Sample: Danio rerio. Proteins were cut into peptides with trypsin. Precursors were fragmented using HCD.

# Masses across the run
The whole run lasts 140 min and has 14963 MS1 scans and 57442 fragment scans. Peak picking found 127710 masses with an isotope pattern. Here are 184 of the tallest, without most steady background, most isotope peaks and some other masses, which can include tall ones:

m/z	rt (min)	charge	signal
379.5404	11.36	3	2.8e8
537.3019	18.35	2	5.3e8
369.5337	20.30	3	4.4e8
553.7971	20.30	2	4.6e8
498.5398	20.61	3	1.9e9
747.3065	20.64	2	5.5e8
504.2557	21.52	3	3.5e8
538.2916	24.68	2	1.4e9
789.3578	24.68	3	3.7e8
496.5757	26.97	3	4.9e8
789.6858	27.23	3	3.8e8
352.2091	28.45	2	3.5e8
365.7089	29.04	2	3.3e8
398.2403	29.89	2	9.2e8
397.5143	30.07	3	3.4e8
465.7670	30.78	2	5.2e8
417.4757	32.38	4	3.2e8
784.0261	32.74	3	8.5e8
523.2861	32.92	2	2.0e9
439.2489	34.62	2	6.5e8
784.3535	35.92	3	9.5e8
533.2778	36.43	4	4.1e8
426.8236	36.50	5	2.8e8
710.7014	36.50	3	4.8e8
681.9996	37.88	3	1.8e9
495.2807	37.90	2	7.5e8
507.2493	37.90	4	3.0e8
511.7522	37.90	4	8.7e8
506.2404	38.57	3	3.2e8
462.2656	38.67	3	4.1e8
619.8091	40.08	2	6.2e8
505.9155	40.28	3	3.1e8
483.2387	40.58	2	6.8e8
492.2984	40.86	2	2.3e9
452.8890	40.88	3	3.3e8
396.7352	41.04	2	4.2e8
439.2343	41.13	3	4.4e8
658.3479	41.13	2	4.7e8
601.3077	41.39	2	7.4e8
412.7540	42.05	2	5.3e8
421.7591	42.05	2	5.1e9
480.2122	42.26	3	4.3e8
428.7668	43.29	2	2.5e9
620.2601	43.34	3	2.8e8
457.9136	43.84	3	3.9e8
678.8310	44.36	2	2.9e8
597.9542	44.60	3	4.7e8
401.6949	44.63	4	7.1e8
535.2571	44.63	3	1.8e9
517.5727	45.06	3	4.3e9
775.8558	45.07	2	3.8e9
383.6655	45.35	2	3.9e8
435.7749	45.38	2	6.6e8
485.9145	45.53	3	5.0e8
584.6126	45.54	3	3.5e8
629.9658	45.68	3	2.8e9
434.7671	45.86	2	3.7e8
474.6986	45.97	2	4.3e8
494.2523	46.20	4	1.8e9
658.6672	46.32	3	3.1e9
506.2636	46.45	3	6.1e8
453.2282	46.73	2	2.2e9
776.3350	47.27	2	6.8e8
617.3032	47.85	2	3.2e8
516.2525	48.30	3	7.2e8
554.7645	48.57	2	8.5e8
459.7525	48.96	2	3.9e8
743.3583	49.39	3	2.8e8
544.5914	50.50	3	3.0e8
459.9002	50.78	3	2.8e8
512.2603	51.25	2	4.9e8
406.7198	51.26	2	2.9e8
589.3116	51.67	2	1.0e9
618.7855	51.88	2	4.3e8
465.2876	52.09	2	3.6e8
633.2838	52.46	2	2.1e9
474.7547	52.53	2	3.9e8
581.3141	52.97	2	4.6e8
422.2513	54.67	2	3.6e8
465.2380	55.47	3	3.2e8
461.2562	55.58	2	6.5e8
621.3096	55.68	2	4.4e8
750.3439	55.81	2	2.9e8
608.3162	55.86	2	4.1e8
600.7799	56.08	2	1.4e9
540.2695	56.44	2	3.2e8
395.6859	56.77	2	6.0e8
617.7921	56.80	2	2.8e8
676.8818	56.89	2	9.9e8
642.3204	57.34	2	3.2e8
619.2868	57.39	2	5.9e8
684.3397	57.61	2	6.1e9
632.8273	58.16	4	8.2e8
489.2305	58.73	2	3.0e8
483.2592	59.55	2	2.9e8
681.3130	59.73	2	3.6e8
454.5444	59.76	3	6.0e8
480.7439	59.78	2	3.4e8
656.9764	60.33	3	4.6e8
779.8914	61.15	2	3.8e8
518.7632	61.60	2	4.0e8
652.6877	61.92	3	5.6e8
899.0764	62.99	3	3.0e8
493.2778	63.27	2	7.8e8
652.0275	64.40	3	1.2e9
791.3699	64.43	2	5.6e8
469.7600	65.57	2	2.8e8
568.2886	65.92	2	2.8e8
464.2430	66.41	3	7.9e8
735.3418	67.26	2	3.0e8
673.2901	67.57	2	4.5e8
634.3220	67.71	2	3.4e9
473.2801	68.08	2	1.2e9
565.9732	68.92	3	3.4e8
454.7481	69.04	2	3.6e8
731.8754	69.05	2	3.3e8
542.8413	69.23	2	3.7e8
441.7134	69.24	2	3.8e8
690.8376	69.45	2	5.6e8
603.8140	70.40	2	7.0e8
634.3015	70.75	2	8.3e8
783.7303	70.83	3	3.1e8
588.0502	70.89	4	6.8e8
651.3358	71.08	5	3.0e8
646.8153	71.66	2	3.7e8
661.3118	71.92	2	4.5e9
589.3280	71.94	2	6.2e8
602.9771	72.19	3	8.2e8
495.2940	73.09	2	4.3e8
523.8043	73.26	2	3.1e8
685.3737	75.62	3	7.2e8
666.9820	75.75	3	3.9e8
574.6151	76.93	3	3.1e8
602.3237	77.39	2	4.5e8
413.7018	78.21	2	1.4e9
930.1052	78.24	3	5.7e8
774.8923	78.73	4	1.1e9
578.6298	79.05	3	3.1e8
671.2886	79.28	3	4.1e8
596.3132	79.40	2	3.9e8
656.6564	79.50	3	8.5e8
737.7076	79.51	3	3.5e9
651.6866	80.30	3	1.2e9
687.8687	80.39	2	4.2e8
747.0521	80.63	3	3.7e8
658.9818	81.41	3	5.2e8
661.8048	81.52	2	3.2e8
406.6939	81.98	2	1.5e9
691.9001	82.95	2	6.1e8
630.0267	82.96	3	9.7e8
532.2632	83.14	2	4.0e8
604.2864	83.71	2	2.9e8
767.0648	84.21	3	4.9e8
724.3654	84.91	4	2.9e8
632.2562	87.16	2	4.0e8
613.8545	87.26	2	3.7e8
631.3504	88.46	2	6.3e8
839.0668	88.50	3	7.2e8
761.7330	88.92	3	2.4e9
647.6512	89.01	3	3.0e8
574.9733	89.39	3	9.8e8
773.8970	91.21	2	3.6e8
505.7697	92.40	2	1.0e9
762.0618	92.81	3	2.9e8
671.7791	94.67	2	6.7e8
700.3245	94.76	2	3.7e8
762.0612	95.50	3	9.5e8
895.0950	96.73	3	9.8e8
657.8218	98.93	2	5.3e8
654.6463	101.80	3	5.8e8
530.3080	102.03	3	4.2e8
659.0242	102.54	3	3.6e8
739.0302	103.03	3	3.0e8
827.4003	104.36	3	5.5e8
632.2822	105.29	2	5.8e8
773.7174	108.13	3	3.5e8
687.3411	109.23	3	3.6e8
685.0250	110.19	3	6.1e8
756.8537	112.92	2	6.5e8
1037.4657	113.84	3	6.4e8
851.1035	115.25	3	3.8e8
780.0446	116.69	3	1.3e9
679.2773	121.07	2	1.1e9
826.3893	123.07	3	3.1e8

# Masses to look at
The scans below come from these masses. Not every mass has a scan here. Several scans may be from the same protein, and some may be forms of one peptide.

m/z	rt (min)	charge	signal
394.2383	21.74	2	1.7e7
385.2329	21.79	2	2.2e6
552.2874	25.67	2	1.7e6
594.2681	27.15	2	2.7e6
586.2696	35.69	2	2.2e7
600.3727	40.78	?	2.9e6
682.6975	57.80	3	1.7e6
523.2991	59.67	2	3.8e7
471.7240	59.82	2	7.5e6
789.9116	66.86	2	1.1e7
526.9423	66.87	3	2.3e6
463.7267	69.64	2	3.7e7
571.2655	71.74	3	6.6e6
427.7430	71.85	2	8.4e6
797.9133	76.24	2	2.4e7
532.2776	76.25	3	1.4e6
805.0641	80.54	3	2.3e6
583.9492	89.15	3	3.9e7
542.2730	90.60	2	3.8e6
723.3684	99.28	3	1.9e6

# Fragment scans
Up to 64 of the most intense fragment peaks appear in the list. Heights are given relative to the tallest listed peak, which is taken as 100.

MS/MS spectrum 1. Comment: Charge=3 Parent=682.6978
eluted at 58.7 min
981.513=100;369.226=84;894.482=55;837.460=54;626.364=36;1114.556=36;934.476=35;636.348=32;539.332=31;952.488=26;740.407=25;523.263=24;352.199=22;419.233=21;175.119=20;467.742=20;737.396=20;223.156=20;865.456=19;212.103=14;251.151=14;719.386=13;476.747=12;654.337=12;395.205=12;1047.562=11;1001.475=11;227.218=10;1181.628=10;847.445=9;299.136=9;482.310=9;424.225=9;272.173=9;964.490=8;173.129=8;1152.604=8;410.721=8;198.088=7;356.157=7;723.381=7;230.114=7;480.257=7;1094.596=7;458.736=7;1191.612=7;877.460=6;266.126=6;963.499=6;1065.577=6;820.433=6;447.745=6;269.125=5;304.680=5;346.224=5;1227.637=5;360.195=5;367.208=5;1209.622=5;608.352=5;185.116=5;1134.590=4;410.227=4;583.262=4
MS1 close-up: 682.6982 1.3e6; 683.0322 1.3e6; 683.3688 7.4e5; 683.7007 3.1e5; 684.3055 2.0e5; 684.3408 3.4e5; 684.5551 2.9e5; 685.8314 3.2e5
ID: ASVHQLTQSLSGPNSGLPPR
Estimated confidence: very high, 99%
Close rivals: -
Source protein: Dihydropteridine reductase (qdprb.2, F1REK5)
Peak labels:
175.119  y(1) +R
272.173  y(2) +P
369.226  y(3) +P
185.116  y(3) 2+
482.310  y(4) +L
539.332  y(5) +G
626.364  y(6) +S
740.407  y(7) +N
837.460  y(8) +P
419.233  y(8) 2+
894.482  y(9) +G
447.745  y(9) 2+
981.513  y(10) +S
1094.596  y(11) +L
1181.628  y(12) +S
395.205  b(4)
523.263  b(5) +Q
636.348  b(6) +L
737.396  b(7) +T
865.456  b(8) +Q
952.488  b(9) +S
476.747  b(9) 2+
1065.577  b(10) +L
1152.604  b(11) +S
1209.622  b(12) +G
352.199  y(3)-NH3
608.352  y(6)-H2O
304.680  y(6)-H2O 2+
723.381  y(7)-NH3
820.433  y(8)-NH3
410.227  y(8)-H2O 2+
410.721  y(8)-NH3 2+
877.460  y(9)-NH3
963.499  y(10)-H2O
964.490  y(10)-NH3
719.386  b(7)-H2O
360.195  b(7)-H2O 2+
847.445  b(8)-H2O
424.225  b(8)-H2O 2+
934.476  b(9)-H2O
467.742  b(9)-H2O 2+
1047.562  b(10)-H2O
1134.590  b(11)-H2O
1191.612  b(12)-H2O
367.208  a(4)
212.103  PN internal
230.114  TQ internal
266.126  HQ internal
269.125  GPN internal
299.136  PNS internal
356.157  SGPN internal
Probably co-isolated: HILTAAYDTGFR, 2+, precursor 682.85. Ions: b(2) 251.151, y(4) 480.257, y(9) 1001.475, y(10) 1114.556, y(11) 1227.637

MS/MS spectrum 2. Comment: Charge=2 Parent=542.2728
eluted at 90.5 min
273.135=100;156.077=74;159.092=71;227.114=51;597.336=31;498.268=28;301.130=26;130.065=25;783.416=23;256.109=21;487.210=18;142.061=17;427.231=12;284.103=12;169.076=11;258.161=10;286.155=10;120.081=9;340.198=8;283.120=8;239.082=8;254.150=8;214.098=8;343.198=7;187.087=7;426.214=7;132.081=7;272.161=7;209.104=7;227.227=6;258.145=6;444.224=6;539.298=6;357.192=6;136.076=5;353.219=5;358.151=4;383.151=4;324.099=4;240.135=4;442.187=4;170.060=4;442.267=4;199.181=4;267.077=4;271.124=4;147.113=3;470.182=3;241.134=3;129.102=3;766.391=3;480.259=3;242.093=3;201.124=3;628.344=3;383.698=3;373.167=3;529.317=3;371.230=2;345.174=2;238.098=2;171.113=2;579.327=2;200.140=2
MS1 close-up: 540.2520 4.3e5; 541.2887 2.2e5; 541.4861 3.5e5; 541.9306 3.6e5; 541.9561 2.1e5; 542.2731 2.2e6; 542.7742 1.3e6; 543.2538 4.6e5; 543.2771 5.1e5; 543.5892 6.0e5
ID: NWWVASIAH
Estimated confidence: very high, 99%
Close rivals: -
Source protein: Dihydropteridine reductase (qdprb.2, F1REK5)
Peak labels:
156.077  y(1) +H
227.114  y(2) +A
340.198  y(3) +I
427.231  y(4) +S
498.268  y(5) +A
597.336  y(6) +V
783.416  y(7) +W
301.130  b(2) +NW
487.210  b(3) +W
209.104  y(2)-H2O
480.259  y(5)-H2O
579.327  y(6)-H2O
283.120  b(2)-H2O
284.103  b(2)-NH3
470.182  b(3)-NH3
273.135  a(2)
171.113  VA internal
201.124  SI internal
240.135  VAS-H2O internal
254.150  ASI-H2O internal
258.145  VAS internal
258.161  WV-CO internal
272.161  ASI internal
286.155  WV internal
343.198  ASIA internal
345.174  WW-CO internal
357.192  WVA internal
371.230  VASI internal
373.167  WW internal
444.224  WVAS internal
159.092  W immonium

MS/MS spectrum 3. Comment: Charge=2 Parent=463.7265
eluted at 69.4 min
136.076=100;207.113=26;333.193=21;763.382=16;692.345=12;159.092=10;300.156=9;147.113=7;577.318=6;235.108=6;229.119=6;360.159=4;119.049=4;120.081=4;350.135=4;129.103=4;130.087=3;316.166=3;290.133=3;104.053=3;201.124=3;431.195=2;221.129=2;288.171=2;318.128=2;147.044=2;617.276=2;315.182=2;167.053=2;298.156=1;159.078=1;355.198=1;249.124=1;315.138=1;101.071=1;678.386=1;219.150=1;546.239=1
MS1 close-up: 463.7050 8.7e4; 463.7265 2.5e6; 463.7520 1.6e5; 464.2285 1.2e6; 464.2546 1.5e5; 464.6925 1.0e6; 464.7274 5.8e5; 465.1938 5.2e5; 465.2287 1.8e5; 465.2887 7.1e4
ID: YADLMWK
Estimated confidence: very high, 99%
Close rivals: -
Source protein: Dihydropteridine reductase (qdprb.2, F1REK5)
Peak labels:
147.113  y(1) +K
333.193  y(2) +W
577.318  y(4) +LM
692.345  y(5) +D
763.382  y(6) +A
235.108  b(2) +YA
350.135  b(3) +D
129.103  y(1)-H2O
130.087  y(1)-NH3
315.182  y(2)-H2O
316.166  y(2)-NH3
207.113  a(2)
201.124  DL-CO internal
229.119  DL internal
290.133  MW-CO internal
300.156  ADL internal
318.128  MW internal
360.159  DLM internal
431.195  ADLM internal
546.239  DLMW internal
104.053  M immonium
136.076  Y immonium
159.092  W immonium

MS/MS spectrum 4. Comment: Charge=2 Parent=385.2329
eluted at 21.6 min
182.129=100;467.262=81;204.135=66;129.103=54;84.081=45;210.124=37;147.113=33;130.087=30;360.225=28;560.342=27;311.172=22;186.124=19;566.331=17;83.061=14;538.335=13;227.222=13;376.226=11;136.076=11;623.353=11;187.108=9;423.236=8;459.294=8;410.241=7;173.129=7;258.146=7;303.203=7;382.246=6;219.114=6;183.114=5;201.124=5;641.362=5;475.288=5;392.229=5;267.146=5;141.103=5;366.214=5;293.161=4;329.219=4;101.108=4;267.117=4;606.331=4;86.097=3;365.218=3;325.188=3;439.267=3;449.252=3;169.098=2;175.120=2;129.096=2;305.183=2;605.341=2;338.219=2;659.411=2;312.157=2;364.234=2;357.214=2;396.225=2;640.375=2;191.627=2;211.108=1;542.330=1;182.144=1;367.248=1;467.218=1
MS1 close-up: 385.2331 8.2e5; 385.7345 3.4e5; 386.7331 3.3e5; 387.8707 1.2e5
ID: unknown

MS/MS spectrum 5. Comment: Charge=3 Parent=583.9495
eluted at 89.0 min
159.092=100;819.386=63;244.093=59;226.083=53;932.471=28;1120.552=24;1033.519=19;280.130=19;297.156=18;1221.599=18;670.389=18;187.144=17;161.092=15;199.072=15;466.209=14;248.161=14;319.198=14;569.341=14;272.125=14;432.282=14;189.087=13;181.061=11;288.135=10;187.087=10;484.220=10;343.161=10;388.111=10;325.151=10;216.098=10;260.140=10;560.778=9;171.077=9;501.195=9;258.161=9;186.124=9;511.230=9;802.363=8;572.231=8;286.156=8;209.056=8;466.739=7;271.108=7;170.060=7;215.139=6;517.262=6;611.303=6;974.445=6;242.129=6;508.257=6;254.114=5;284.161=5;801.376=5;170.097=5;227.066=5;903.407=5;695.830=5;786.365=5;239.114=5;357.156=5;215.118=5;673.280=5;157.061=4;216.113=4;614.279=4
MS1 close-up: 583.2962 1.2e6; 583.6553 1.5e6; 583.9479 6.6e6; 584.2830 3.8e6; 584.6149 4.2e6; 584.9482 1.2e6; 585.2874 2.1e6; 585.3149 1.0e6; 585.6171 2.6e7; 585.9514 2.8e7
ID: ENVWTSTIC[+45.9877]THLATK
Estimated confidence: high, 90%
Close rivals: -
Source protein: Dihydropteridine reductase (qdprb.2, F1REK5)
Peak labels:
248.161  y(2) +TK
319.198  y(3) +A
432.282  y(4) +L
569.341  y(5) +H
670.389  y(6) +T
819.386  y(7) +C[+45.9877]
932.471  y(8) +I
466.739  y(8) 2+
1033.519  y(9) +T
517.262  y(9) 2+
1120.552  y(10) +S
560.778  y(10) 2+
1221.599  y(11) +T
611.303  y(11) 2+
244.093  b(2) +EN
343.161  b(3) +V
802.363  b(14) 2+
801.376  y(7)-H2O
508.257  y(9)-H2O 2+
695.830  y(12)-NH3 2+
226.083  b(2)-H2O
227.066  b(2)-NH3
325.151  b(3)-H2O
511.230  b(4)-H2O
216.098  a(2)
161.092  TS-CO internal
171.077  TS-H2O internal
187.144  TI-CO internal
189.087  TS internal
215.139  TI internal
239.114  TH internal
258.161  VW-CO internal
260.140  WT-CO internal
286.156  VW internal
288.135  WT internal
388.111  C[+45.9877]TH internal
501.195  IC[+45.9877]TH internal
159.092  W immonium

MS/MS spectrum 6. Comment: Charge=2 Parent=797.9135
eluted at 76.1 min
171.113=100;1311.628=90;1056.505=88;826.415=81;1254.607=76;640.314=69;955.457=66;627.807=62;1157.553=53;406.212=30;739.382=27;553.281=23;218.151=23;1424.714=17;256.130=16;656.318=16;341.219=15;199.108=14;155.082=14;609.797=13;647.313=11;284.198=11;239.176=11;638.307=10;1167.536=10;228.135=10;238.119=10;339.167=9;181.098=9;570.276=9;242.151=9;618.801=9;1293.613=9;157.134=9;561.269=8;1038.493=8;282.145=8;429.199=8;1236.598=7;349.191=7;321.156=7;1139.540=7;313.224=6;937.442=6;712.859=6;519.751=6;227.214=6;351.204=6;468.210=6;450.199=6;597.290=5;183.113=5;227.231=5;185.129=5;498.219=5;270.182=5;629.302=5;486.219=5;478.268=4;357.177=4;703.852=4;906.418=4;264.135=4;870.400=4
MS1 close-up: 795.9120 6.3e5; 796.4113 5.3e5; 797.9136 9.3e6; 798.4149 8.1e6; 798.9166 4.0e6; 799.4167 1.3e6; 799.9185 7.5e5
ID: VALGPTTESVSFGMAK
Estimated confidence: very high, 99%
Close rivals: -
Source protein: Dihydropteridine reductase (qdprb.2, F1REK5)
Peak labels:
218.151  y(2) +AK
349.191  y(3) +M
406.212  y(4) +G
553.281  y(5) +F
640.314  y(6) +S
739.382  y(7) +V
826.415  y(8) +S
955.457  y(9) +E
1056.505  y(10) +T
1157.553  y(11) +T
1254.607  y(12) +P
627.807  y(12) 2+
1311.628  y(13) +G
656.318  y(13) 2+
1424.714  y(14) +L
712.859  y(14) 2+
171.113  b(2) +VA
284.198  b(3) +L
341.219  b(4) +G
937.442  y(9)-H2O
1038.493  y(10)-H2O
519.751  y(10)-H2O 2+
1139.540  y(11)-H2O
570.276  y(11)-H2O 2+
1236.598  y(12)-H2O
618.801  y(12)-H2O 2+
1293.613  y(13)-H2O
647.313  y(13)-H2O 2+
703.852  y(14)-H2O 2+
313.224  a(4)
155.082  GP internal
157.134  AL-CO internal
181.098  PT-H2O internal
185.129  AL internal
199.108  PT internal
238.119  GPT-H2O internal
242.151  ALG internal
256.130  GPT internal
357.177  GPTT internal
429.199  PTTE internal

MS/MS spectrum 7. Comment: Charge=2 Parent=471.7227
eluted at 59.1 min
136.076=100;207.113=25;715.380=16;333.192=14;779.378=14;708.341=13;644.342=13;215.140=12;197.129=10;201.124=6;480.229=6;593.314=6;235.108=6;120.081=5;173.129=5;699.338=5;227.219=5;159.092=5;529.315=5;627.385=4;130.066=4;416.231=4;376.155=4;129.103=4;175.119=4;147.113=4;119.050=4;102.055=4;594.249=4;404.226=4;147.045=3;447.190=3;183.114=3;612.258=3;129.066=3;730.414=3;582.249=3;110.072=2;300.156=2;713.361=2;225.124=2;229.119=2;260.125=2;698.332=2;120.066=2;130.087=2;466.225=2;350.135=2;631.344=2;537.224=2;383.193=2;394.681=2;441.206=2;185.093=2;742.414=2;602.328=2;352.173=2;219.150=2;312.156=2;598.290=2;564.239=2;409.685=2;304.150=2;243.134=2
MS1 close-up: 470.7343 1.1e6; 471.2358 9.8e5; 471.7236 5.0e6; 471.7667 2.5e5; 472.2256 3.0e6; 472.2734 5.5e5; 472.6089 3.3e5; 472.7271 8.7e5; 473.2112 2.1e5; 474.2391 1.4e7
Against scan 3, the neutral mass is about 15.99 Da heavier. The peaks in common include scan 3's b(2), b(3), y(1) and y(2). Moved by the same mass: that scan's y(4) to 593.314, y(5) to 708.341, y(6) to 779.378.
ID: YADLM(+15.99)WK
Estimated confidence: very high, 99%
Close rivals: -
Source protein: Dihydropteridine reductase (qdprb.2, F1REK5)
Peak labels:
147.113  y(1) +K
333.192  y(2) +W
480.229  y(3) +M(+15.99)
593.314  y(4) +L
708.341  y(5) +D
779.378  y(6) +A
235.108  b(2) +YA
350.135  b(3) +D
129.103  y(1)-H2O
130.087  y(1)-NH3
416.231  y(3)-CH4SO
529.315  y(4)-CH4SO
644.342  y(5)-CH4SO
715.380  y(6)-CH4SO
207.113  a(2)
201.124  DL-CO internal
229.119  DL internal
300.156  ADL internal
376.155  DLM(+15.99) internal
447.190  ADLM(+15.99) internal
136.076  Y immonium
159.092  W immonium

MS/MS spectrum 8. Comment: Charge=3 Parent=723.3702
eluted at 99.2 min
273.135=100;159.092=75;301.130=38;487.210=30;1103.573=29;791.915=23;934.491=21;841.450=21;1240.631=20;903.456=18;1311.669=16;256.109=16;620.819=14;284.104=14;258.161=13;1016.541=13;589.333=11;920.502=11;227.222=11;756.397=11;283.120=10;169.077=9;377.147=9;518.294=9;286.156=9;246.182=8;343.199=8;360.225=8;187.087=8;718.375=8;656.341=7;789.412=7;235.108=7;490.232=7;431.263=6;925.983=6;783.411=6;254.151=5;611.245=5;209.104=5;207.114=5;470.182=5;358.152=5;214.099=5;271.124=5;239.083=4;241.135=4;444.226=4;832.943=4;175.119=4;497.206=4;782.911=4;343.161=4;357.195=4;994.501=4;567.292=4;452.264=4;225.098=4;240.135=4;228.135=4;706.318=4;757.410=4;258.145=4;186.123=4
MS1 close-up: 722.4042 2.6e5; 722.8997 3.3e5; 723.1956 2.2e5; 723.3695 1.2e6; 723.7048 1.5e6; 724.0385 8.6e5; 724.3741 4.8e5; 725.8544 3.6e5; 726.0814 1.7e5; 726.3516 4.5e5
Compared with scan 2, the neutral mass is about 1084.56 Da heavier. Recurring here: scan 2's b(2) and b(3). Moved by the same mass: that scan's y(1) to 1240.631 (y(12) here), y(2) to 1311.669 (y(13) here).
ID: NWWVASIAHSINAEASANVK
Estimated confidence: very high, 99%
Close rivals: -
Source protein: Dihydropteridine reductase (qdprb.2, F1REK5)
Peak labels:
246.182  y(2) +VK
360.225  y(3) +N
431.263  y(4) +A
518.294  y(5) +S
589.333  y(6) +A
718.375  y(7) +E
789.412  y(8) +A
903.456  y(9) +N
1016.541  y(10) +I
1103.573  y(11) +S
1240.631  y(12) +H
620.819  y(12) 2+
1311.669  y(13) +A
656.341  y(13) 2+
756.397  y(15) 2+ +SI
791.915  y(16) 2+ +A
841.450  y(17) 2+ +V
934.491  y(18) 2+ +W
301.130  b(2) +NW
487.210  b(3) +W
343.199  y(3)-NH3
782.911  y(16)-H2O 2+
832.943  y(17)-NH3 2+
925.983  y(18)-NH3 2+
283.120  b(2)-H2O
284.104  b(2)-NH3
470.182  b(3)-NH3
273.135  a(2)
209.104  AH internal
225.098  HS internal
228.135  IN internal
240.135  VAS-H2O internal
258.145  VAS internal
258.161  WV-CO internal
286.156  WV internal
357.195  WVA internal
444.226  WVAS internal
159.092  W immonium
783.411  y(16)-H2O 2+ isotope

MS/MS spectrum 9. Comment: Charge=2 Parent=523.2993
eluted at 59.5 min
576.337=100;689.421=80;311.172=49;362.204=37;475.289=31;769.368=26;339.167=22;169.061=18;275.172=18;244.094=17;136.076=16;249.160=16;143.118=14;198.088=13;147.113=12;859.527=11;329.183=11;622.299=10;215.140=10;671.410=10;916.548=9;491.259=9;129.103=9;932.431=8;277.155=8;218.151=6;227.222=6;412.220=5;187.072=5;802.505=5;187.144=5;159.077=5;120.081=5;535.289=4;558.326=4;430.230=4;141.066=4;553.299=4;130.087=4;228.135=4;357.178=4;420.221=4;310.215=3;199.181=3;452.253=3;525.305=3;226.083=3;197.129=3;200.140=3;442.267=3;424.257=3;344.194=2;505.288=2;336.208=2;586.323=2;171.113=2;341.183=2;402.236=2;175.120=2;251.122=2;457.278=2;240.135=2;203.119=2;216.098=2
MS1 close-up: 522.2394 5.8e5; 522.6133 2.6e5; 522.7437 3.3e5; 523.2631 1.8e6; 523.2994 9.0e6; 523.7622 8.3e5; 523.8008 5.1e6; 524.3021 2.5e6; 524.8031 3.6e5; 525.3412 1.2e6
ID: EGGLLTLSGAK
Estimated confidence: very high, 99%
Close rivals: -
Source protein: Dihydropteridine reductase (qdprb.2, F1REK5)
Peak labels:
147.113  y(1) +K
218.151  y(2) +A
275.172  y(3) +G
362.204  y(4) +S
475.289  y(5) +L
576.337  y(6) +T
689.421  y(7) +L
802.505  y(8) +L
859.527  y(9) +G
916.548  y(10) +G
187.072  b(2) +EG
244.094  b(3) +G
357.178  b(4) +L
129.103  y(1)-H2O
130.087  y(1)-NH3
200.140  y(2)-H2O
344.194  y(4)-H2O
457.278  y(5)-H2O
558.326  y(6)-H2O
671.410  y(7)-H2O
336.208  y(7)-H2O 2+
169.061  b(2)-H2O
226.083  b(3)-H2O
339.167  b(4)-H2O
452.253  b(5)-H2O
553.299  b(6)-H2O
159.077  a(2)
216.098  a(3)
329.183  a(4)
143.118  GL-CO internal
171.113  GL internal
187.144  LT-CO internal
197.129  LT-H2O internal
215.140  LT internal
228.135  GGL internal
Probably co-isolated: IYFMAGTSR, 2+, precursor 523.26. Ions: y(1) 175.120, b(2) 277.155, y(4) 420.221, y(5) 491.259, y(6) 622.299, y(7) 769.368, y(8) 932.431

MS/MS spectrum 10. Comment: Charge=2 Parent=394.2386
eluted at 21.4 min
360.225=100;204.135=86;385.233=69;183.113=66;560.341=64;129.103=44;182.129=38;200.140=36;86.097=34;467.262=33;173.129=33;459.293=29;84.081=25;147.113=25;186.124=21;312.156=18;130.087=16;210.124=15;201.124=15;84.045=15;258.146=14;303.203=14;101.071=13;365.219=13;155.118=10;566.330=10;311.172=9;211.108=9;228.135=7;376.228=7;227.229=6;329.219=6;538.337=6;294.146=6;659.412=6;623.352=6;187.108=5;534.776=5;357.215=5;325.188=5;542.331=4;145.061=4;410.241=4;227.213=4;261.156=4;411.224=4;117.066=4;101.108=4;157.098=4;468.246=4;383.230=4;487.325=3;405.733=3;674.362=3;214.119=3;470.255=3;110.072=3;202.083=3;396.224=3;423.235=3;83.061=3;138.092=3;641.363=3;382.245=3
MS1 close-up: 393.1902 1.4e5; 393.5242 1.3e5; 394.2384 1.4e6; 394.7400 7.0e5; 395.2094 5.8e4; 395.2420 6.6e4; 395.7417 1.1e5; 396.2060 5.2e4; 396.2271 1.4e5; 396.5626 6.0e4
ID: QVTVGVGK
Estimated confidence: very high, 99%
Close rivals: -
Source protein: Dihydropteridine reductase (qdprb.2, F1REK5)
Peak labels:
147.113  y(1) +K
204.135  y(2) +G
303.203  y(3) +V
360.225  y(4) +G
459.293  y(5) +V
560.341  y(6) +T
659.412  y(7) +V
228.135  b(2) +QV
641.363  b(7)
129.103  y(1)-H2O
130.087  y(1)-NH3
186.124  y(2)-H2O
187.108  y(2)-NH3
542.331  y(6)-H2O
210.124  b(2)-H2O
211.108  b(2)-NH3
311.172  b(3)-H2O
312.156  b(3)-NH3
410.241  b(4)-H2O
411.224  b(4)-NH3
467.262  b(5)-H2O
468.246  b(5)-NH3
566.330  b(6)-H2O
623.352  b(7)-H2O
101.071  a(1)
200.140  a(2)
385.233  prec-H2O 2+
157.098  VG internal
173.129  VT-CO internal
183.113  VT-H2O internal
201.124  VT internal
214.119  GVG internal
258.146  TVG internal
357.215  VTVG internal
84.045  Q-NH3 immonium
84.081  K-NH3 immonium
101.108  K immonium

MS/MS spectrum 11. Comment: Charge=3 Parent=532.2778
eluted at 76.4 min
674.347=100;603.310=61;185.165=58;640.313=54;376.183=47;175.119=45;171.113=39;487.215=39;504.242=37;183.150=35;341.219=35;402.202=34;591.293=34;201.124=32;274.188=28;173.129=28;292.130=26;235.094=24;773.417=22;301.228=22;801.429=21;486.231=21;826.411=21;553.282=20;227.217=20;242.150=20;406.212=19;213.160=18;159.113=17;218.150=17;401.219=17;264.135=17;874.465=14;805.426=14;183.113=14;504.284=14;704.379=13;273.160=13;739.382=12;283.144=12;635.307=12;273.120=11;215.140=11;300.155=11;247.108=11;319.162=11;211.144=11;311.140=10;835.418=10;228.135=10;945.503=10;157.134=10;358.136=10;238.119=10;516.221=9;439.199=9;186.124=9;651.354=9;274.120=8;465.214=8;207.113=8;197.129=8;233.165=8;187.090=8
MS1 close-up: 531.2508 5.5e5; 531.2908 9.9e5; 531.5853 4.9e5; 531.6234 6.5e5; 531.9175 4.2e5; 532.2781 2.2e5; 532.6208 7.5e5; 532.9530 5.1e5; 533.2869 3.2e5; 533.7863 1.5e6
Same neutral mass as scan 6, at another charge and at about the same time. Recurring here: that scan's b(2), b(4), y(2), y(4), y(5), y(6), y(7) and y(8).
ID: VALGPTTESVSFGMAK
Estimated confidence: very high, 99%
Close rivals: -
Source protein: Dihydropteridine reductase (qdprb.2, F1REK5)
Peak labels:
218.150  y(2) +AK
406.212  y(4) +GM
553.282  y(5) +F
640.313  y(6) +S
739.382  y(7) +V
826.411  y(8) +S
171.113  b(2) +VA
341.219  b(4) +LG
201.124  y(2)-NH3

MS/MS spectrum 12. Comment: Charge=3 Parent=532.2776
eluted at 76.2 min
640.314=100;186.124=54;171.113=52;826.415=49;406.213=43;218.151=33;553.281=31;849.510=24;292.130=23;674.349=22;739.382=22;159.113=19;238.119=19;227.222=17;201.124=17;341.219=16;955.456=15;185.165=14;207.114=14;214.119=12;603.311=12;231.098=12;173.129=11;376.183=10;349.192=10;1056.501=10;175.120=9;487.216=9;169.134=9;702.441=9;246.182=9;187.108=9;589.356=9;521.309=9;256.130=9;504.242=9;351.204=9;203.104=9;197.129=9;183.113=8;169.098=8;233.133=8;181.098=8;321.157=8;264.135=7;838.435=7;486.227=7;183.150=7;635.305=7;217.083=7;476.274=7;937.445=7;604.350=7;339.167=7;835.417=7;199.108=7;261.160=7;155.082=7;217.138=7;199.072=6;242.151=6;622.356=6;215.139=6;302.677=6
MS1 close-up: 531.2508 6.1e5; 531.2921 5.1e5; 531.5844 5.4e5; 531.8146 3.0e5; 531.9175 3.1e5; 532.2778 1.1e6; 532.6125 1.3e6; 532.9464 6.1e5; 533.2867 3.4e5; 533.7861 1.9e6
Same precursor as scan 11 and at about the same time. The peaks in common include scan 11's b(2), b(4), y(2), y(4), y(5), y(6), y(7) and y(8).
ID: VALGPTTESVSFGMAK
Estimated confidence: very high, 99%
Close rivals: -
Source protein: Dihydropteridine reductase (qdprb.2, F1REK5)
Peak labels:
218.151  y(2) +AK
349.192  y(3) +M
406.213  y(4) +G
553.281  y(5) +F
640.314  y(6) +S
739.382  y(7) +V
826.415  y(8) +S
955.456  y(9) +E
1056.501  y(10) +T
171.113  b(2) +VA
341.219  b(4) +LG
201.124  y(2)-NH3
937.445  y(9)-H2O
521.309  b(6)-H2O
622.356  b(7)-H2O
838.435  b(9)-H2O
155.082  GP internal
159.113  SV-CO internal
169.098  SV-H2O internal
181.098  PT-H2O internal
187.108  SV internal
199.072  ES-H2O internal
199.108  PT internal
203.104  TT internal
217.083  ES internal
231.098  TE internal
238.119  GPT-H2O internal
242.151  ALG internal
256.130  GPT internal
292.130  SFG internal

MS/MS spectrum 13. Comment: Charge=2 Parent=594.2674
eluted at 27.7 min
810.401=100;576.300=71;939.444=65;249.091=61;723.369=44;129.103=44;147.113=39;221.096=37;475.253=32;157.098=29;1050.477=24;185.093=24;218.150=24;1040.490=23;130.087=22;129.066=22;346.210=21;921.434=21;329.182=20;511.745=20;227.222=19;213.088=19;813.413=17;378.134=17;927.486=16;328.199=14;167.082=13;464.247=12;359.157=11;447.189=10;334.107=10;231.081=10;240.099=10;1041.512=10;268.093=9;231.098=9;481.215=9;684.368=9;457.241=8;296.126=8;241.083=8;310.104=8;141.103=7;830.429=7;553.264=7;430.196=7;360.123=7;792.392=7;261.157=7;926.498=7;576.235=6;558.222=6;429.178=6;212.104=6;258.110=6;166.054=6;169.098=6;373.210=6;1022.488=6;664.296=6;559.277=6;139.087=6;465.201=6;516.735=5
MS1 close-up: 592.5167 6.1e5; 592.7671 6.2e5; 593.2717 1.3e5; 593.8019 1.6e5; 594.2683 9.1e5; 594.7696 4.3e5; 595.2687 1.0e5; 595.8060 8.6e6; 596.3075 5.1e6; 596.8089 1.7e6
ID: M(+15.99)TESFTEQAK
Estimated confidence: very high, 99%
Close rivals: -
Source protein: Dihydropteridine reductase (qdprb.2, F1REK5)
Peak labels:
147.113  y(1) +K
218.150  y(2) +A
346.210  y(3) +Q
475.253  y(4) +E
576.300  y(5) +T
723.369  y(6) +F
810.401  y(7) +S
939.444  y(8) +E
1040.490  y(9) +T
249.091  b(2) +M(+15.99)T
378.134  b(3) +E
129.103  y(1)-H2O
130.087  y(1)-NH3
328.199  y(3)-H2O
329.182  y(3)-NH3
457.241  y(4)-H2O
559.277  y(5)-NH3
792.392  y(7)-H2O
921.434  y(8)-H2O
1022.488  y(9)-H2O
511.745  y(9)-H2O 2+
185.093  b(2)-CH4SO
231.081  b(2)-H2O
360.123  b(3)-H2O
221.096  a(2)
213.088  TE-H2O internal
231.098  TE internal
240.099  EQ-H2O internal
258.110  EQ internal
359.157  TEQ internal
430.196  TEQA internal
465.201  TESF internal

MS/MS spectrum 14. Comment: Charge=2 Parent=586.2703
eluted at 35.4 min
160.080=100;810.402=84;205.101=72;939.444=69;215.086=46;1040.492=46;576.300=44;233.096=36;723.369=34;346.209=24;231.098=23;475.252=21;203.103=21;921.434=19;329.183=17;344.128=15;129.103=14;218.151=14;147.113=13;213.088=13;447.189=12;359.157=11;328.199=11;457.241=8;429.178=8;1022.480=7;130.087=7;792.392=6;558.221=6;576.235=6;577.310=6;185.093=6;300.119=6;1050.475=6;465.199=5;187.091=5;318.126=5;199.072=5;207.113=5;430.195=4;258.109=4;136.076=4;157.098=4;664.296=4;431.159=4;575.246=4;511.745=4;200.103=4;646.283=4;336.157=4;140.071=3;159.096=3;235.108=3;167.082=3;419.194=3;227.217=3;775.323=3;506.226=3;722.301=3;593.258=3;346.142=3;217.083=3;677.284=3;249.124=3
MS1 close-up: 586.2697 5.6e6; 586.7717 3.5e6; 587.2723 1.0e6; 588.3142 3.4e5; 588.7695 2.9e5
Relative to scan 13, the neutral mass is about 15.99 Da lighter. The peaks in common include scan 13's y(2), y(3), y(4), y(5), y(6), y(7), y(8) and y(9). Moved by the same mass: scan 13's b(2) to 233.096.
ID: MTESFTEQAK
Estimated confidence: very high, 99%
Close rivals: -
Source protein: Dihydropteridine reductase (qdprb.2, F1REK5)
Peak labels:
147.113  y(1) +K
218.151  y(2) +A
346.209  y(3) +Q
475.252  y(4) +E
576.300  y(5) +T
723.369  y(6) +F
810.402  y(7) +S
939.444  y(8) +E
1040.492  y(9) +T
233.096  b(2) +MT
129.103  y(1)-H2O
130.087  y(1)-NH3
328.199  y(3)-H2O
329.183  y(3)-NH3
457.241  y(4)-H2O
792.392  y(7)-H2O
921.434  y(8)-H2O
1022.480  y(9)-H2O
511.745  y(9)-H2O 2+
215.086  b(2)-H2O
344.128  b(3)-H2O
431.159  b(4)-H2O
205.101  a(2)
199.072  ES-H2O internal
200.103  QA internal
203.103  TE-CO internal
207.113  SF-CO internal
213.088  TE-H2O internal
217.083  ES internal
231.098  TE internal
235.108  SF internal
249.124  FT internal
258.109  EQ internal
336.157  SFT internal
359.157  TEQ internal
430.195  TEQA internal
465.199  TESF internal
506.226  FTEQ internal

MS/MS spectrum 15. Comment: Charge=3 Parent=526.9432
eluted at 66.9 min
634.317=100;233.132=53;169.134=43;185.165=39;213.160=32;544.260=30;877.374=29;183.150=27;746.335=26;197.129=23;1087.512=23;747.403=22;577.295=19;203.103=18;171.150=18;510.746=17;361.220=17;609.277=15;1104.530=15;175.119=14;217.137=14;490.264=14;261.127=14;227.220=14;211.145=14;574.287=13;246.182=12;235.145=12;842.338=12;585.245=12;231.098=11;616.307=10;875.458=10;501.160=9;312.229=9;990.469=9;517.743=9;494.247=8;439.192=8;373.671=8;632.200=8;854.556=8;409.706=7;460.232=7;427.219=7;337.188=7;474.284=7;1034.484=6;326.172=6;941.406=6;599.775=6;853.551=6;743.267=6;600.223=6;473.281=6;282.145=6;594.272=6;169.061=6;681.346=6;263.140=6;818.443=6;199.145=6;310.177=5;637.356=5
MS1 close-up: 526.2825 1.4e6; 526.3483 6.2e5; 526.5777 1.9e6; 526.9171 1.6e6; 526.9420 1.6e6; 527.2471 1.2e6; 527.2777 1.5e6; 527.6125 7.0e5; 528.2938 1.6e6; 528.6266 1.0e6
ID: VIVYGGN(+0.98)GALGSESVR
Estimated confidence: high, 95%
Close rivals: -
Source protein: Dihydropteridine reductase (qdprb.2, F1REK5)
Peak labels:
175.119  y(1) +R
361.220  y(3) +SV
490.264  y(4) +E
577.295  y(5) +S
634.317  y(6) +G
747.403  y(7) +L
818.443  y(8) +A
875.458  y(9) +G
1104.530  y(12) +GGN(+0.98)
213.160  b(2) +VI
312.229  b(3) +V
616.307  y(6)-H2O
1087.512  y(12)-NH3
544.260  y(12)-NH3 2+
185.165  a(2)

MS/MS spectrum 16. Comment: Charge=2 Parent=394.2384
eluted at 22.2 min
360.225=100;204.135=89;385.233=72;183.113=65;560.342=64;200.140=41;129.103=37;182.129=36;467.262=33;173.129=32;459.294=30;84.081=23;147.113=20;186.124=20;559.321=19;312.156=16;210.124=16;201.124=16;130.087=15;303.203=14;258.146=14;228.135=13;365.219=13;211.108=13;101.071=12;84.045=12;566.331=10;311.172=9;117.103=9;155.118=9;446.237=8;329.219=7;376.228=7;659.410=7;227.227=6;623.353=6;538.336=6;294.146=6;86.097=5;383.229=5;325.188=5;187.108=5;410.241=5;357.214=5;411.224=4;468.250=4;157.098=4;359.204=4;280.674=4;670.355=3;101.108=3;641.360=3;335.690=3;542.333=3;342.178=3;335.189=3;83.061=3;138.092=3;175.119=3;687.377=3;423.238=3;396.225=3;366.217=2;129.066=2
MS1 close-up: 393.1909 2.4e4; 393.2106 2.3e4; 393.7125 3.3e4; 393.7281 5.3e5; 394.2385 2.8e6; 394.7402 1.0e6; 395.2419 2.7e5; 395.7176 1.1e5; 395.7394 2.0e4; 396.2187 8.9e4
Same precursor as scan 10. The peaks in common include scan 10's b(7), y(1), y(2), y(3), y(4), y(5), y(6) and y(7).
ID: QVTVGVGK
Estimated confidence: very high, 99%
Close rivals: -
Source protein: Dihydropteridine reductase (qdprb.2, F1REK5)
Peak labels:
147.113  y(1) +K
204.135  y(2) +G
303.203  y(3) +V
360.225  y(4) +G
459.294  y(5) +V
560.342  y(6) +T
280.674  y(6) 2+
659.410  y(7) +V
228.135  b(2) +QV
641.360  b(7)
129.103  y(1)-H2O
130.087  y(1)-NH3
186.124  y(2)-H2O
187.108  y(2)-NH3
542.333  y(6)-H2O
210.124  b(2)-H2O
211.108  b(2)-NH3
311.172  b(3)-H2O
312.156  b(3)-NH3
410.241  b(4)-H2O
411.224  b(4)-NH3
467.262  b(5)-H2O
468.250  b(5)-NH3
566.331  b(6)-H2O
623.353  b(7)-H2O
101.071  a(1)
200.140  a(2)
385.233  prec-H2O 2+
157.098  VG internal
173.129  VT-CO internal
183.113  VT-H2O internal
201.124  VT internal
258.146  TVG internal
357.214  VTVG internal
84.045  Q-NH3 immonium
84.081  K-NH3 immonium
101.108  K immonium

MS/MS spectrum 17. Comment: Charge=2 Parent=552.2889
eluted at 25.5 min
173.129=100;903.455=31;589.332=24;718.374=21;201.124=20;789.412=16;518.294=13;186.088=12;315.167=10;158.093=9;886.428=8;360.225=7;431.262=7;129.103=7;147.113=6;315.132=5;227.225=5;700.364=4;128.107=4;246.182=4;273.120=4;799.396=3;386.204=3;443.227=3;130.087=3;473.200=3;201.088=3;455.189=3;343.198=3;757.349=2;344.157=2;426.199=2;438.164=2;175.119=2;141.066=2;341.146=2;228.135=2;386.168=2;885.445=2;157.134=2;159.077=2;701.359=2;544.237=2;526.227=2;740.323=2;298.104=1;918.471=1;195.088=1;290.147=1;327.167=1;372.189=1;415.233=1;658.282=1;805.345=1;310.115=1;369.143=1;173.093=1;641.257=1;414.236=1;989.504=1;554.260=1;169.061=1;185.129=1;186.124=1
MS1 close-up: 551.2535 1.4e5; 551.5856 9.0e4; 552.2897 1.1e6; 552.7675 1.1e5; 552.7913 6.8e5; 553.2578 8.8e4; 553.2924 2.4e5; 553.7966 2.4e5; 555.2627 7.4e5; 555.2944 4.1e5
Against scan 8, the neutral mass is about 1064.53 Da lighter. The peaks in common include that scan's y(2), y(3), y(4), y(5), y(6), y(7), y(8) and y(9).
ID: SINAEASANVK
Estimated confidence: very high, 99%
Close rivals: -
Source protein: Dihydropteridine reductase (qdprb.2, F1REK5)
Peak labels:
147.113  y(1) +K
246.182  y(2) +V
360.225  y(3) +N
431.262  y(4) +A
518.294  y(5) +S
589.332  y(6) +A
718.374  y(7) +E
789.412  y(8) +A
903.455  y(9) +N
201.124  b(2) +SI
315.167  b(3) +N
386.204  b(4) +A
129.103  y(1)-H2O
130.087  y(1)-NH3
343.198  y(3)-NH3
414.236  y(4)-NH3
700.364  y(7)-H2O
885.445  y(9)-H2O
886.428  y(9)-NH3
443.227  y(9)-H2O 2+
173.129  a(2)
141.066  AS-H2O internal
158.093  NA-CO internal
159.077  AS internal
173.093  AE-CO internal
186.088  NA internal
201.088  AE internal
228.135  IN internal
273.120  SAN internal
315.132  NAE internal
344.157  ASAN internal
372.189  SANV internal
386.168  NAEA internal

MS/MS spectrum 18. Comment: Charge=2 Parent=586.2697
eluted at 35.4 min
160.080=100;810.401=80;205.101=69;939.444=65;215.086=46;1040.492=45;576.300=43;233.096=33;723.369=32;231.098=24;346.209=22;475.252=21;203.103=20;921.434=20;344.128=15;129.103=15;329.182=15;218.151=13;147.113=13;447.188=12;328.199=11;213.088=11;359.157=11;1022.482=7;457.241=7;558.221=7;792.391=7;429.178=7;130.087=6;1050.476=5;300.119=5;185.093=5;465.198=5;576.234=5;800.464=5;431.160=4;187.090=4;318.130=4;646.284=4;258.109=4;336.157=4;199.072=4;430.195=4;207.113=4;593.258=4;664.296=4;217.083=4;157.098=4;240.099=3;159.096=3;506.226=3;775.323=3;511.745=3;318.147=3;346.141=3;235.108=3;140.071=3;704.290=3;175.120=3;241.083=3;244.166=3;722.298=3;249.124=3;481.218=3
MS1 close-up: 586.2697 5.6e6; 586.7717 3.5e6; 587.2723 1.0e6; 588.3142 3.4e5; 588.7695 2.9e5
The same precursor as scan 14 and at about the same time. Recurring here: that scan's y(2), y(3), y(4), y(5), y(6), y(7), y(8) and y(9).
ID: MTESFTEQAK
Estimated confidence: very high, 99%
Close rivals: -
Source protein: Dihydropteridine reductase (qdprb.2, F1REK5)
Peak labels:
147.113  y(1) +K
218.151  y(2) +A
346.209  y(3) +Q
475.252  y(4) +E
576.300  y(5) +T
723.369  y(6) +F
810.401  y(7) +S
939.444  y(8) +E
1040.492  y(9) +T
233.096  b(2) +MT
129.103  y(1)-H2O
130.087  y(1)-NH3
328.199  y(3)-H2O
329.182  y(3)-NH3
457.241  y(4)-H2O
792.391  y(7)-H2O
921.434  y(8)-H2O
1022.482  y(9)-H2O
511.745  y(9)-H2O 2+
215.086  b(2)-H2O
344.128  b(3)-H2O
431.160  b(4)-H2O
205.101  a(2)
199.072  ES-H2O internal
203.103  TE-CO internal
207.113  SF-CO internal
213.088  TE-H2O internal
217.083  ES internal
231.098  TE internal
235.108  SF internal
240.099  EQ-H2O internal
249.124  FT internal
258.109  EQ internal
300.119  TES-H2O internal
318.130  TES internal
318.147  SFT-H2O internal
336.157  SFT internal
359.157  TEQ internal
430.195  TEQA internal
465.198  TESF internal
506.226  FTEQ internal

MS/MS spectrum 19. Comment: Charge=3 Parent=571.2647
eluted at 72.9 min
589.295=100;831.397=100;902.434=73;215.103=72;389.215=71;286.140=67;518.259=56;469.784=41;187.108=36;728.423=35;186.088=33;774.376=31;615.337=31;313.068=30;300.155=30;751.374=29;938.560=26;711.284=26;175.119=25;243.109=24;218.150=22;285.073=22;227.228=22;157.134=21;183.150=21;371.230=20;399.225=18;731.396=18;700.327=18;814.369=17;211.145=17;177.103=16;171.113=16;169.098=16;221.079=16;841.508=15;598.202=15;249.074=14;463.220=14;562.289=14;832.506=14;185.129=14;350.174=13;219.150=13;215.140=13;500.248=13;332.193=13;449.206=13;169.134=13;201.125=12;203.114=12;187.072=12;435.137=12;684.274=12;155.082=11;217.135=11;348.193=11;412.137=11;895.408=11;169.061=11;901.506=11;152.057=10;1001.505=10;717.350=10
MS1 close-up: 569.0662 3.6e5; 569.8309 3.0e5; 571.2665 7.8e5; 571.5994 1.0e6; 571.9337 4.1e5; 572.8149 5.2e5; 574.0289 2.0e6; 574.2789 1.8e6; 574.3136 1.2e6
ID: VDAIYC[+45.9877]VAGGQAEGNAK
Estimated confidence: high, 90%
Close rivals: -
Source protein: Dihydropteridine reductase (qdprb.2, F1REK5)
Peak labels:
218.150  y(2) +AK
332.193  y(3) +N
389.215  y(4) +G
518.259  y(5) +E
589.295  y(6) +A
717.350  y(7) +Q
774.376  y(8) +G
831.397  y(9) +G
902.434  y(10) +A
1001.505  y(11) +V
215.103  b(2) +VD
286.140  b(3) +A
399.225  b(4) +I
562.289  b(5) +Y
711.284  b(6) +C[+45.9877]
201.125  y(2)-NH3
500.248  y(5)-H2O
700.327  y(7)-NH3
350.174  y(7)-H2O 2+
814.369  y(9)-NH3
187.108  a(2)
371.230  a(4)
157.134  AI-CO internal
171.113  VA internal
185.129  AI internal
186.088  GQ internal
187.072  DA internal
221.079  C[+45.9877]V-CO internal
243.109  GGQ internal
249.074  C[+45.9877]V internal
285.073  YC[+45.9877]-CO internal
300.155  DAI internal
313.068  YC[+45.9877] internal
348.193  AIY internal
412.137  YC[+45.9877]V internal
463.220  DAIY internal

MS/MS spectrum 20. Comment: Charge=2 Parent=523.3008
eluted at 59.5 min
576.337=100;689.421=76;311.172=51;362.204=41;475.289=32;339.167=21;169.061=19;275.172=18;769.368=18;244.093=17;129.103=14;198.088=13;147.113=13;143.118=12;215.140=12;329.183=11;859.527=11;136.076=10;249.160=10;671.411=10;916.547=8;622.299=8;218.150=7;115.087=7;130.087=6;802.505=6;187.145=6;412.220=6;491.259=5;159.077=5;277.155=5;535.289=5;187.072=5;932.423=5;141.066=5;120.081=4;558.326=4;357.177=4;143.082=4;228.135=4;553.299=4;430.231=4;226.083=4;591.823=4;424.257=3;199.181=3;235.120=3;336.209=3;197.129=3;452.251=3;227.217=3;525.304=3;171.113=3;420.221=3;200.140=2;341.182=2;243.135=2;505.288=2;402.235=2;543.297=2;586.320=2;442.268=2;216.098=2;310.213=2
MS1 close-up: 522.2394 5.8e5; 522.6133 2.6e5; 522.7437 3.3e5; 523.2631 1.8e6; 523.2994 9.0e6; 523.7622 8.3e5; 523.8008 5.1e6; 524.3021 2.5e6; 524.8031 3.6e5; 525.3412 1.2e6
The same precursor as scan 9 and at about the same time. Recurring here: scan 9's y(3), y(4), y(5), y(6), y(7), y(8), y(9) and y(10).
ID: EGGLLTLSGAK
Estimated confidence: very high, 99%
Close rivals: -
Source protein: Dihydropteridine reductase (qdprb.2, F1REK5)
Peak labels:
147.113  y(1) +K
218.150  y(2) +A
275.172  y(3) +G
362.204  y(4) +S
475.289  y(5) +L
576.337  y(6) +T
689.421  y(7) +L
802.505  y(8) +L
859.527  y(9) +G
916.547  y(10) +G
187.072  b(2) +EG
244.093  b(3) +G
357.177  b(4) +L
129.103  y(1)-H2O
130.087  y(1)-NH3
200.140  y(2)-H2O
558.326  y(6)-H2O
671.411  y(7)-H2O
336.209  y(7)-H2O 2+
169.061  b(2)-H2O
226.083  b(3)-H2O
339.167  b(4)-H2O
452.251  b(5)-H2O
553.299  b(6)-H2O
159.077  a(2)
216.098  a(3)
329.183  a(4)
143.118  GL-CO internal
171.113  GL internal
187.145  LT-CO internal
197.129  LT-H2O internal
215.140  LT internal
228.135  GGL internal
Probably co-isolated: IYFMAGTSR, 2+, precursor 523.26. Ions: b(2) 277.155, y(4) 420.221, y(5) 491.259, y(6) 622.299, y(7) 769.368

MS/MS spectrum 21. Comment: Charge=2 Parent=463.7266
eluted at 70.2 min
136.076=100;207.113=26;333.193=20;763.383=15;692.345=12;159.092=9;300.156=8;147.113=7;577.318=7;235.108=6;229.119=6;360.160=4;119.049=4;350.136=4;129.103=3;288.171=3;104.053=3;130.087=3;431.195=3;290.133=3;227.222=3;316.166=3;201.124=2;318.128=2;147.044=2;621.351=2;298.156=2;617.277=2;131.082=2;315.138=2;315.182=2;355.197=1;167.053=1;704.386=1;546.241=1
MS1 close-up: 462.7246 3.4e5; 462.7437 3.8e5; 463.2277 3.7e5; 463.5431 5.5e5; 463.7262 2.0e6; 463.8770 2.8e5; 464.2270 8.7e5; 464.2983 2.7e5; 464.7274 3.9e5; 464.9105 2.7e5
Same precursor as scan 3. The peaks in common include scan 3's b(2), b(3), y(1), y(2), y(4), y(5) and y(6).
ID: YADLMWK
Estimated confidence: very high, 99%
Close rivals: -
Source protein: Dihydropteridine reductase (qdprb.2, F1REK5)
Peak labels:
147.113  y(1) +K
333.193  y(2) +W
577.318  y(4) +LM
692.345  y(5) +D
763.383  y(6) +A
235.108  b(2) +YA
350.136  b(3) +D
129.103  y(1)-H2O
130.087  y(1)-NH3
315.182  y(2)-H2O
316.166  y(2)-NH3
207.113  a(2)
201.124  DL-CO internal
229.119  DL internal
290.133  MW-CO internal
300.156  ADL internal
318.128  MW internal
360.160  DLM internal
431.195  ADLM internal
546.241  DLMW internal
104.053  M immonium
136.076  Y immonium
159.092  W immonium

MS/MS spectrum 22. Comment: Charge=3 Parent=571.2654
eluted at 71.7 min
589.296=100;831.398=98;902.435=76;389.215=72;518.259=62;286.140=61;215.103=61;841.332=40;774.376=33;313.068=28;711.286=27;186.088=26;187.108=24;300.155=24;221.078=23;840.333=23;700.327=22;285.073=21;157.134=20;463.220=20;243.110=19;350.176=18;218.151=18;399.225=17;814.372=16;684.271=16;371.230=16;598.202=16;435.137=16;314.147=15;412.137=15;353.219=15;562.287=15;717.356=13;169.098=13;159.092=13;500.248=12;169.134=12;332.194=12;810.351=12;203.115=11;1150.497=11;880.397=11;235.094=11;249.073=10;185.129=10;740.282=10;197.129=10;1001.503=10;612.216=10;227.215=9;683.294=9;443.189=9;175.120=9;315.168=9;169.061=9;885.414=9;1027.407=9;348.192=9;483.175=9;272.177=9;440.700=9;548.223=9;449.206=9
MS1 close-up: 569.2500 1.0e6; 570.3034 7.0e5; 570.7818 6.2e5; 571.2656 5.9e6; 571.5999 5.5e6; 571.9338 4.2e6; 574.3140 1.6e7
Same precursor as scan 19. The peaks in common include scan 19's y(4), y(5), y(6), y(7), y(8), y(9), y(10) and y(11).
ID: VDAIYC[+45.9877]VAGGQAEGNAK
Estimated confidence: high, 90%
Close rivals: -
Source protein: Dihydropteridine reductase (qdprb.2, F1REK5)
Peak labels:
218.151  y(2) +AK
332.194  y(3) +N
389.215  y(4) +G
518.259  y(5) +E
589.296  y(6) +A
717.356  y(7) +Q
774.376  y(8) +G
831.398  y(9) +G
902.435  y(10) +A
1001.503  y(11) +V
1150.497  y(12) +C[+45.9877]
215.103  b(2) +VD
286.140  b(3) +A
399.225  b(4) +I
562.287  b(5) +Y
711.286  b(6) +C[+45.9877]
810.351  b(7) +V
315.168  y(3)-NH3
500.248  y(5)-H2O
700.327  y(7)-NH3
350.176  y(7)-H2O 2+
814.372  y(9)-NH3
885.414  y(10)-NH3
187.108  a(2)
371.230  a(4)
683.294  a(6)
157.134  AI-CO internal
185.129  AI internal
186.088  GQ internal
221.078  C[+45.9877]V-CO internal
243.110  GGQ internal
249.073  C[+45.9877]V internal
285.073  YC[+45.9877]-CO internal
300.155  DAI internal
313.068  YC[+45.9877] internal
314.147  AGGQ internal
348.192  AIY internal
412.137  YC[+45.9877]V internal
463.220  DAIY internal
483.175  YC[+45.9877]VA internal

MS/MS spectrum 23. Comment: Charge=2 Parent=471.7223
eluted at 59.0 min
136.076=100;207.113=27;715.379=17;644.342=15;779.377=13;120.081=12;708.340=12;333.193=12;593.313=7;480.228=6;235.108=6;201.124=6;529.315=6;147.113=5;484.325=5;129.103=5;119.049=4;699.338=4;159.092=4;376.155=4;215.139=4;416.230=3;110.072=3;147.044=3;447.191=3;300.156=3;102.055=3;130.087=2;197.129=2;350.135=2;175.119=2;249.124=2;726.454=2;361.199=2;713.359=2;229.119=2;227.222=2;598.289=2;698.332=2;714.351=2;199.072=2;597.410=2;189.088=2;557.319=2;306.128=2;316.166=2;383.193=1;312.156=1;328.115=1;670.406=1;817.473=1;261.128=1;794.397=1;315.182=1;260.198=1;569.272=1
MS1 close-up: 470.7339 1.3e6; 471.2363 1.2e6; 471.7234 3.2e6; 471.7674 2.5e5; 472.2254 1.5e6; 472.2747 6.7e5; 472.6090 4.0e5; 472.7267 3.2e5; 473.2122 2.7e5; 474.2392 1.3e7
The same precursor as scan 7 and at about the same time. Shared peaks include that scan's b(2), b(3), y(1), y(2), y(3), y(4), y(5) and y(6).
ID: YADLM(+15.99)WK
Estimated confidence: very high, 99%
Close rivals: -
Source protein: Dihydropteridine reductase (qdprb.2, F1REK5)
Peak labels:
147.113  y(1) +K
333.193  y(2) +W
480.228  y(3) +M(+15.99)
593.313  y(4) +L
708.340  y(5) +D
779.377  y(6) +A
235.108  b(2) +YA
350.135  b(3) +D
129.103  y(1)-H2O
130.087  y(1)-NH3
315.182  y(2)-H2O
316.166  y(2)-NH3
416.230  y(3)-CH4SO
529.315  y(4)-CH4SO
644.342  y(5)-CH4SO
715.379  y(6)-CH4SO
207.113  a(2)
201.124  DL-CO internal
229.119  DL internal
261.128  LM(+15.99) internal
300.156  ADL internal
376.155  DLM(+15.99) internal
447.191  ADLM(+15.99) internal
136.076  Y immonium
159.092  W immonium

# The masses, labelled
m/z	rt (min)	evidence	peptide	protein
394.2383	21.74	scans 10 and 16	QVTVGVGK	qdprb.2
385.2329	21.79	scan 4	unassigned	-
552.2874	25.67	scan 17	SINAEASANVK	qdprb.2
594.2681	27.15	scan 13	M(+15.99)TESFTEQAK	qdprb.2
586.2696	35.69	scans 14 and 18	MTESFTEQAK	qdprb.2
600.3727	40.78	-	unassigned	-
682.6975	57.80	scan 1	ASVHQLTQSLSGPNSGLPPR	qdprb.2
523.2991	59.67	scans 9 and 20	EGGLLTLSGAK	qdprb.2
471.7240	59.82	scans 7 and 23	YADLM(+15.99)WK	qdprb.2
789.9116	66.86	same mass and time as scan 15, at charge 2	VIVYGGN(+0.98)GALGSESVR	qdprb.2
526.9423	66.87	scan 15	VIVYGGN(+0.98)GALGSESVR	qdprb.2
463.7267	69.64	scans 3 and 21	YADLMWK	qdprb.2
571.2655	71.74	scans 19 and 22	VDAIYC[+45.9877]VAGGQAEGNAK	qdprb.2
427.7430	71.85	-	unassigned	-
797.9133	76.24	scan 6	VALGPTTESVSFGMAK	qdprb.2
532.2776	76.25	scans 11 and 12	VALGPTTESVSFGMAK	qdprb.2
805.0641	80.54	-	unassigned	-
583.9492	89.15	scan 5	ENVWTSTIC[+45.9877]THLATK	qdprb.2
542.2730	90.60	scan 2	NWWVASIAH	qdprb.2
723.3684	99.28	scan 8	NWWVASIAHSINAEASANVK	qdprb.2

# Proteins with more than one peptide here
- Scans 1, 2, 3, 5, 6, 7, 8, 9, 10, 11, 12, 13, 14, 15, 16, 17, 18, 19, 20, 21, 22 and 23: 12 peptides of Dihydropteridine reductase (qdprb.2, F1REK5). These scans cover residues 25-40, 46-65, 68-85, 92-108, 115-136 and 140-186 of its 257 residues.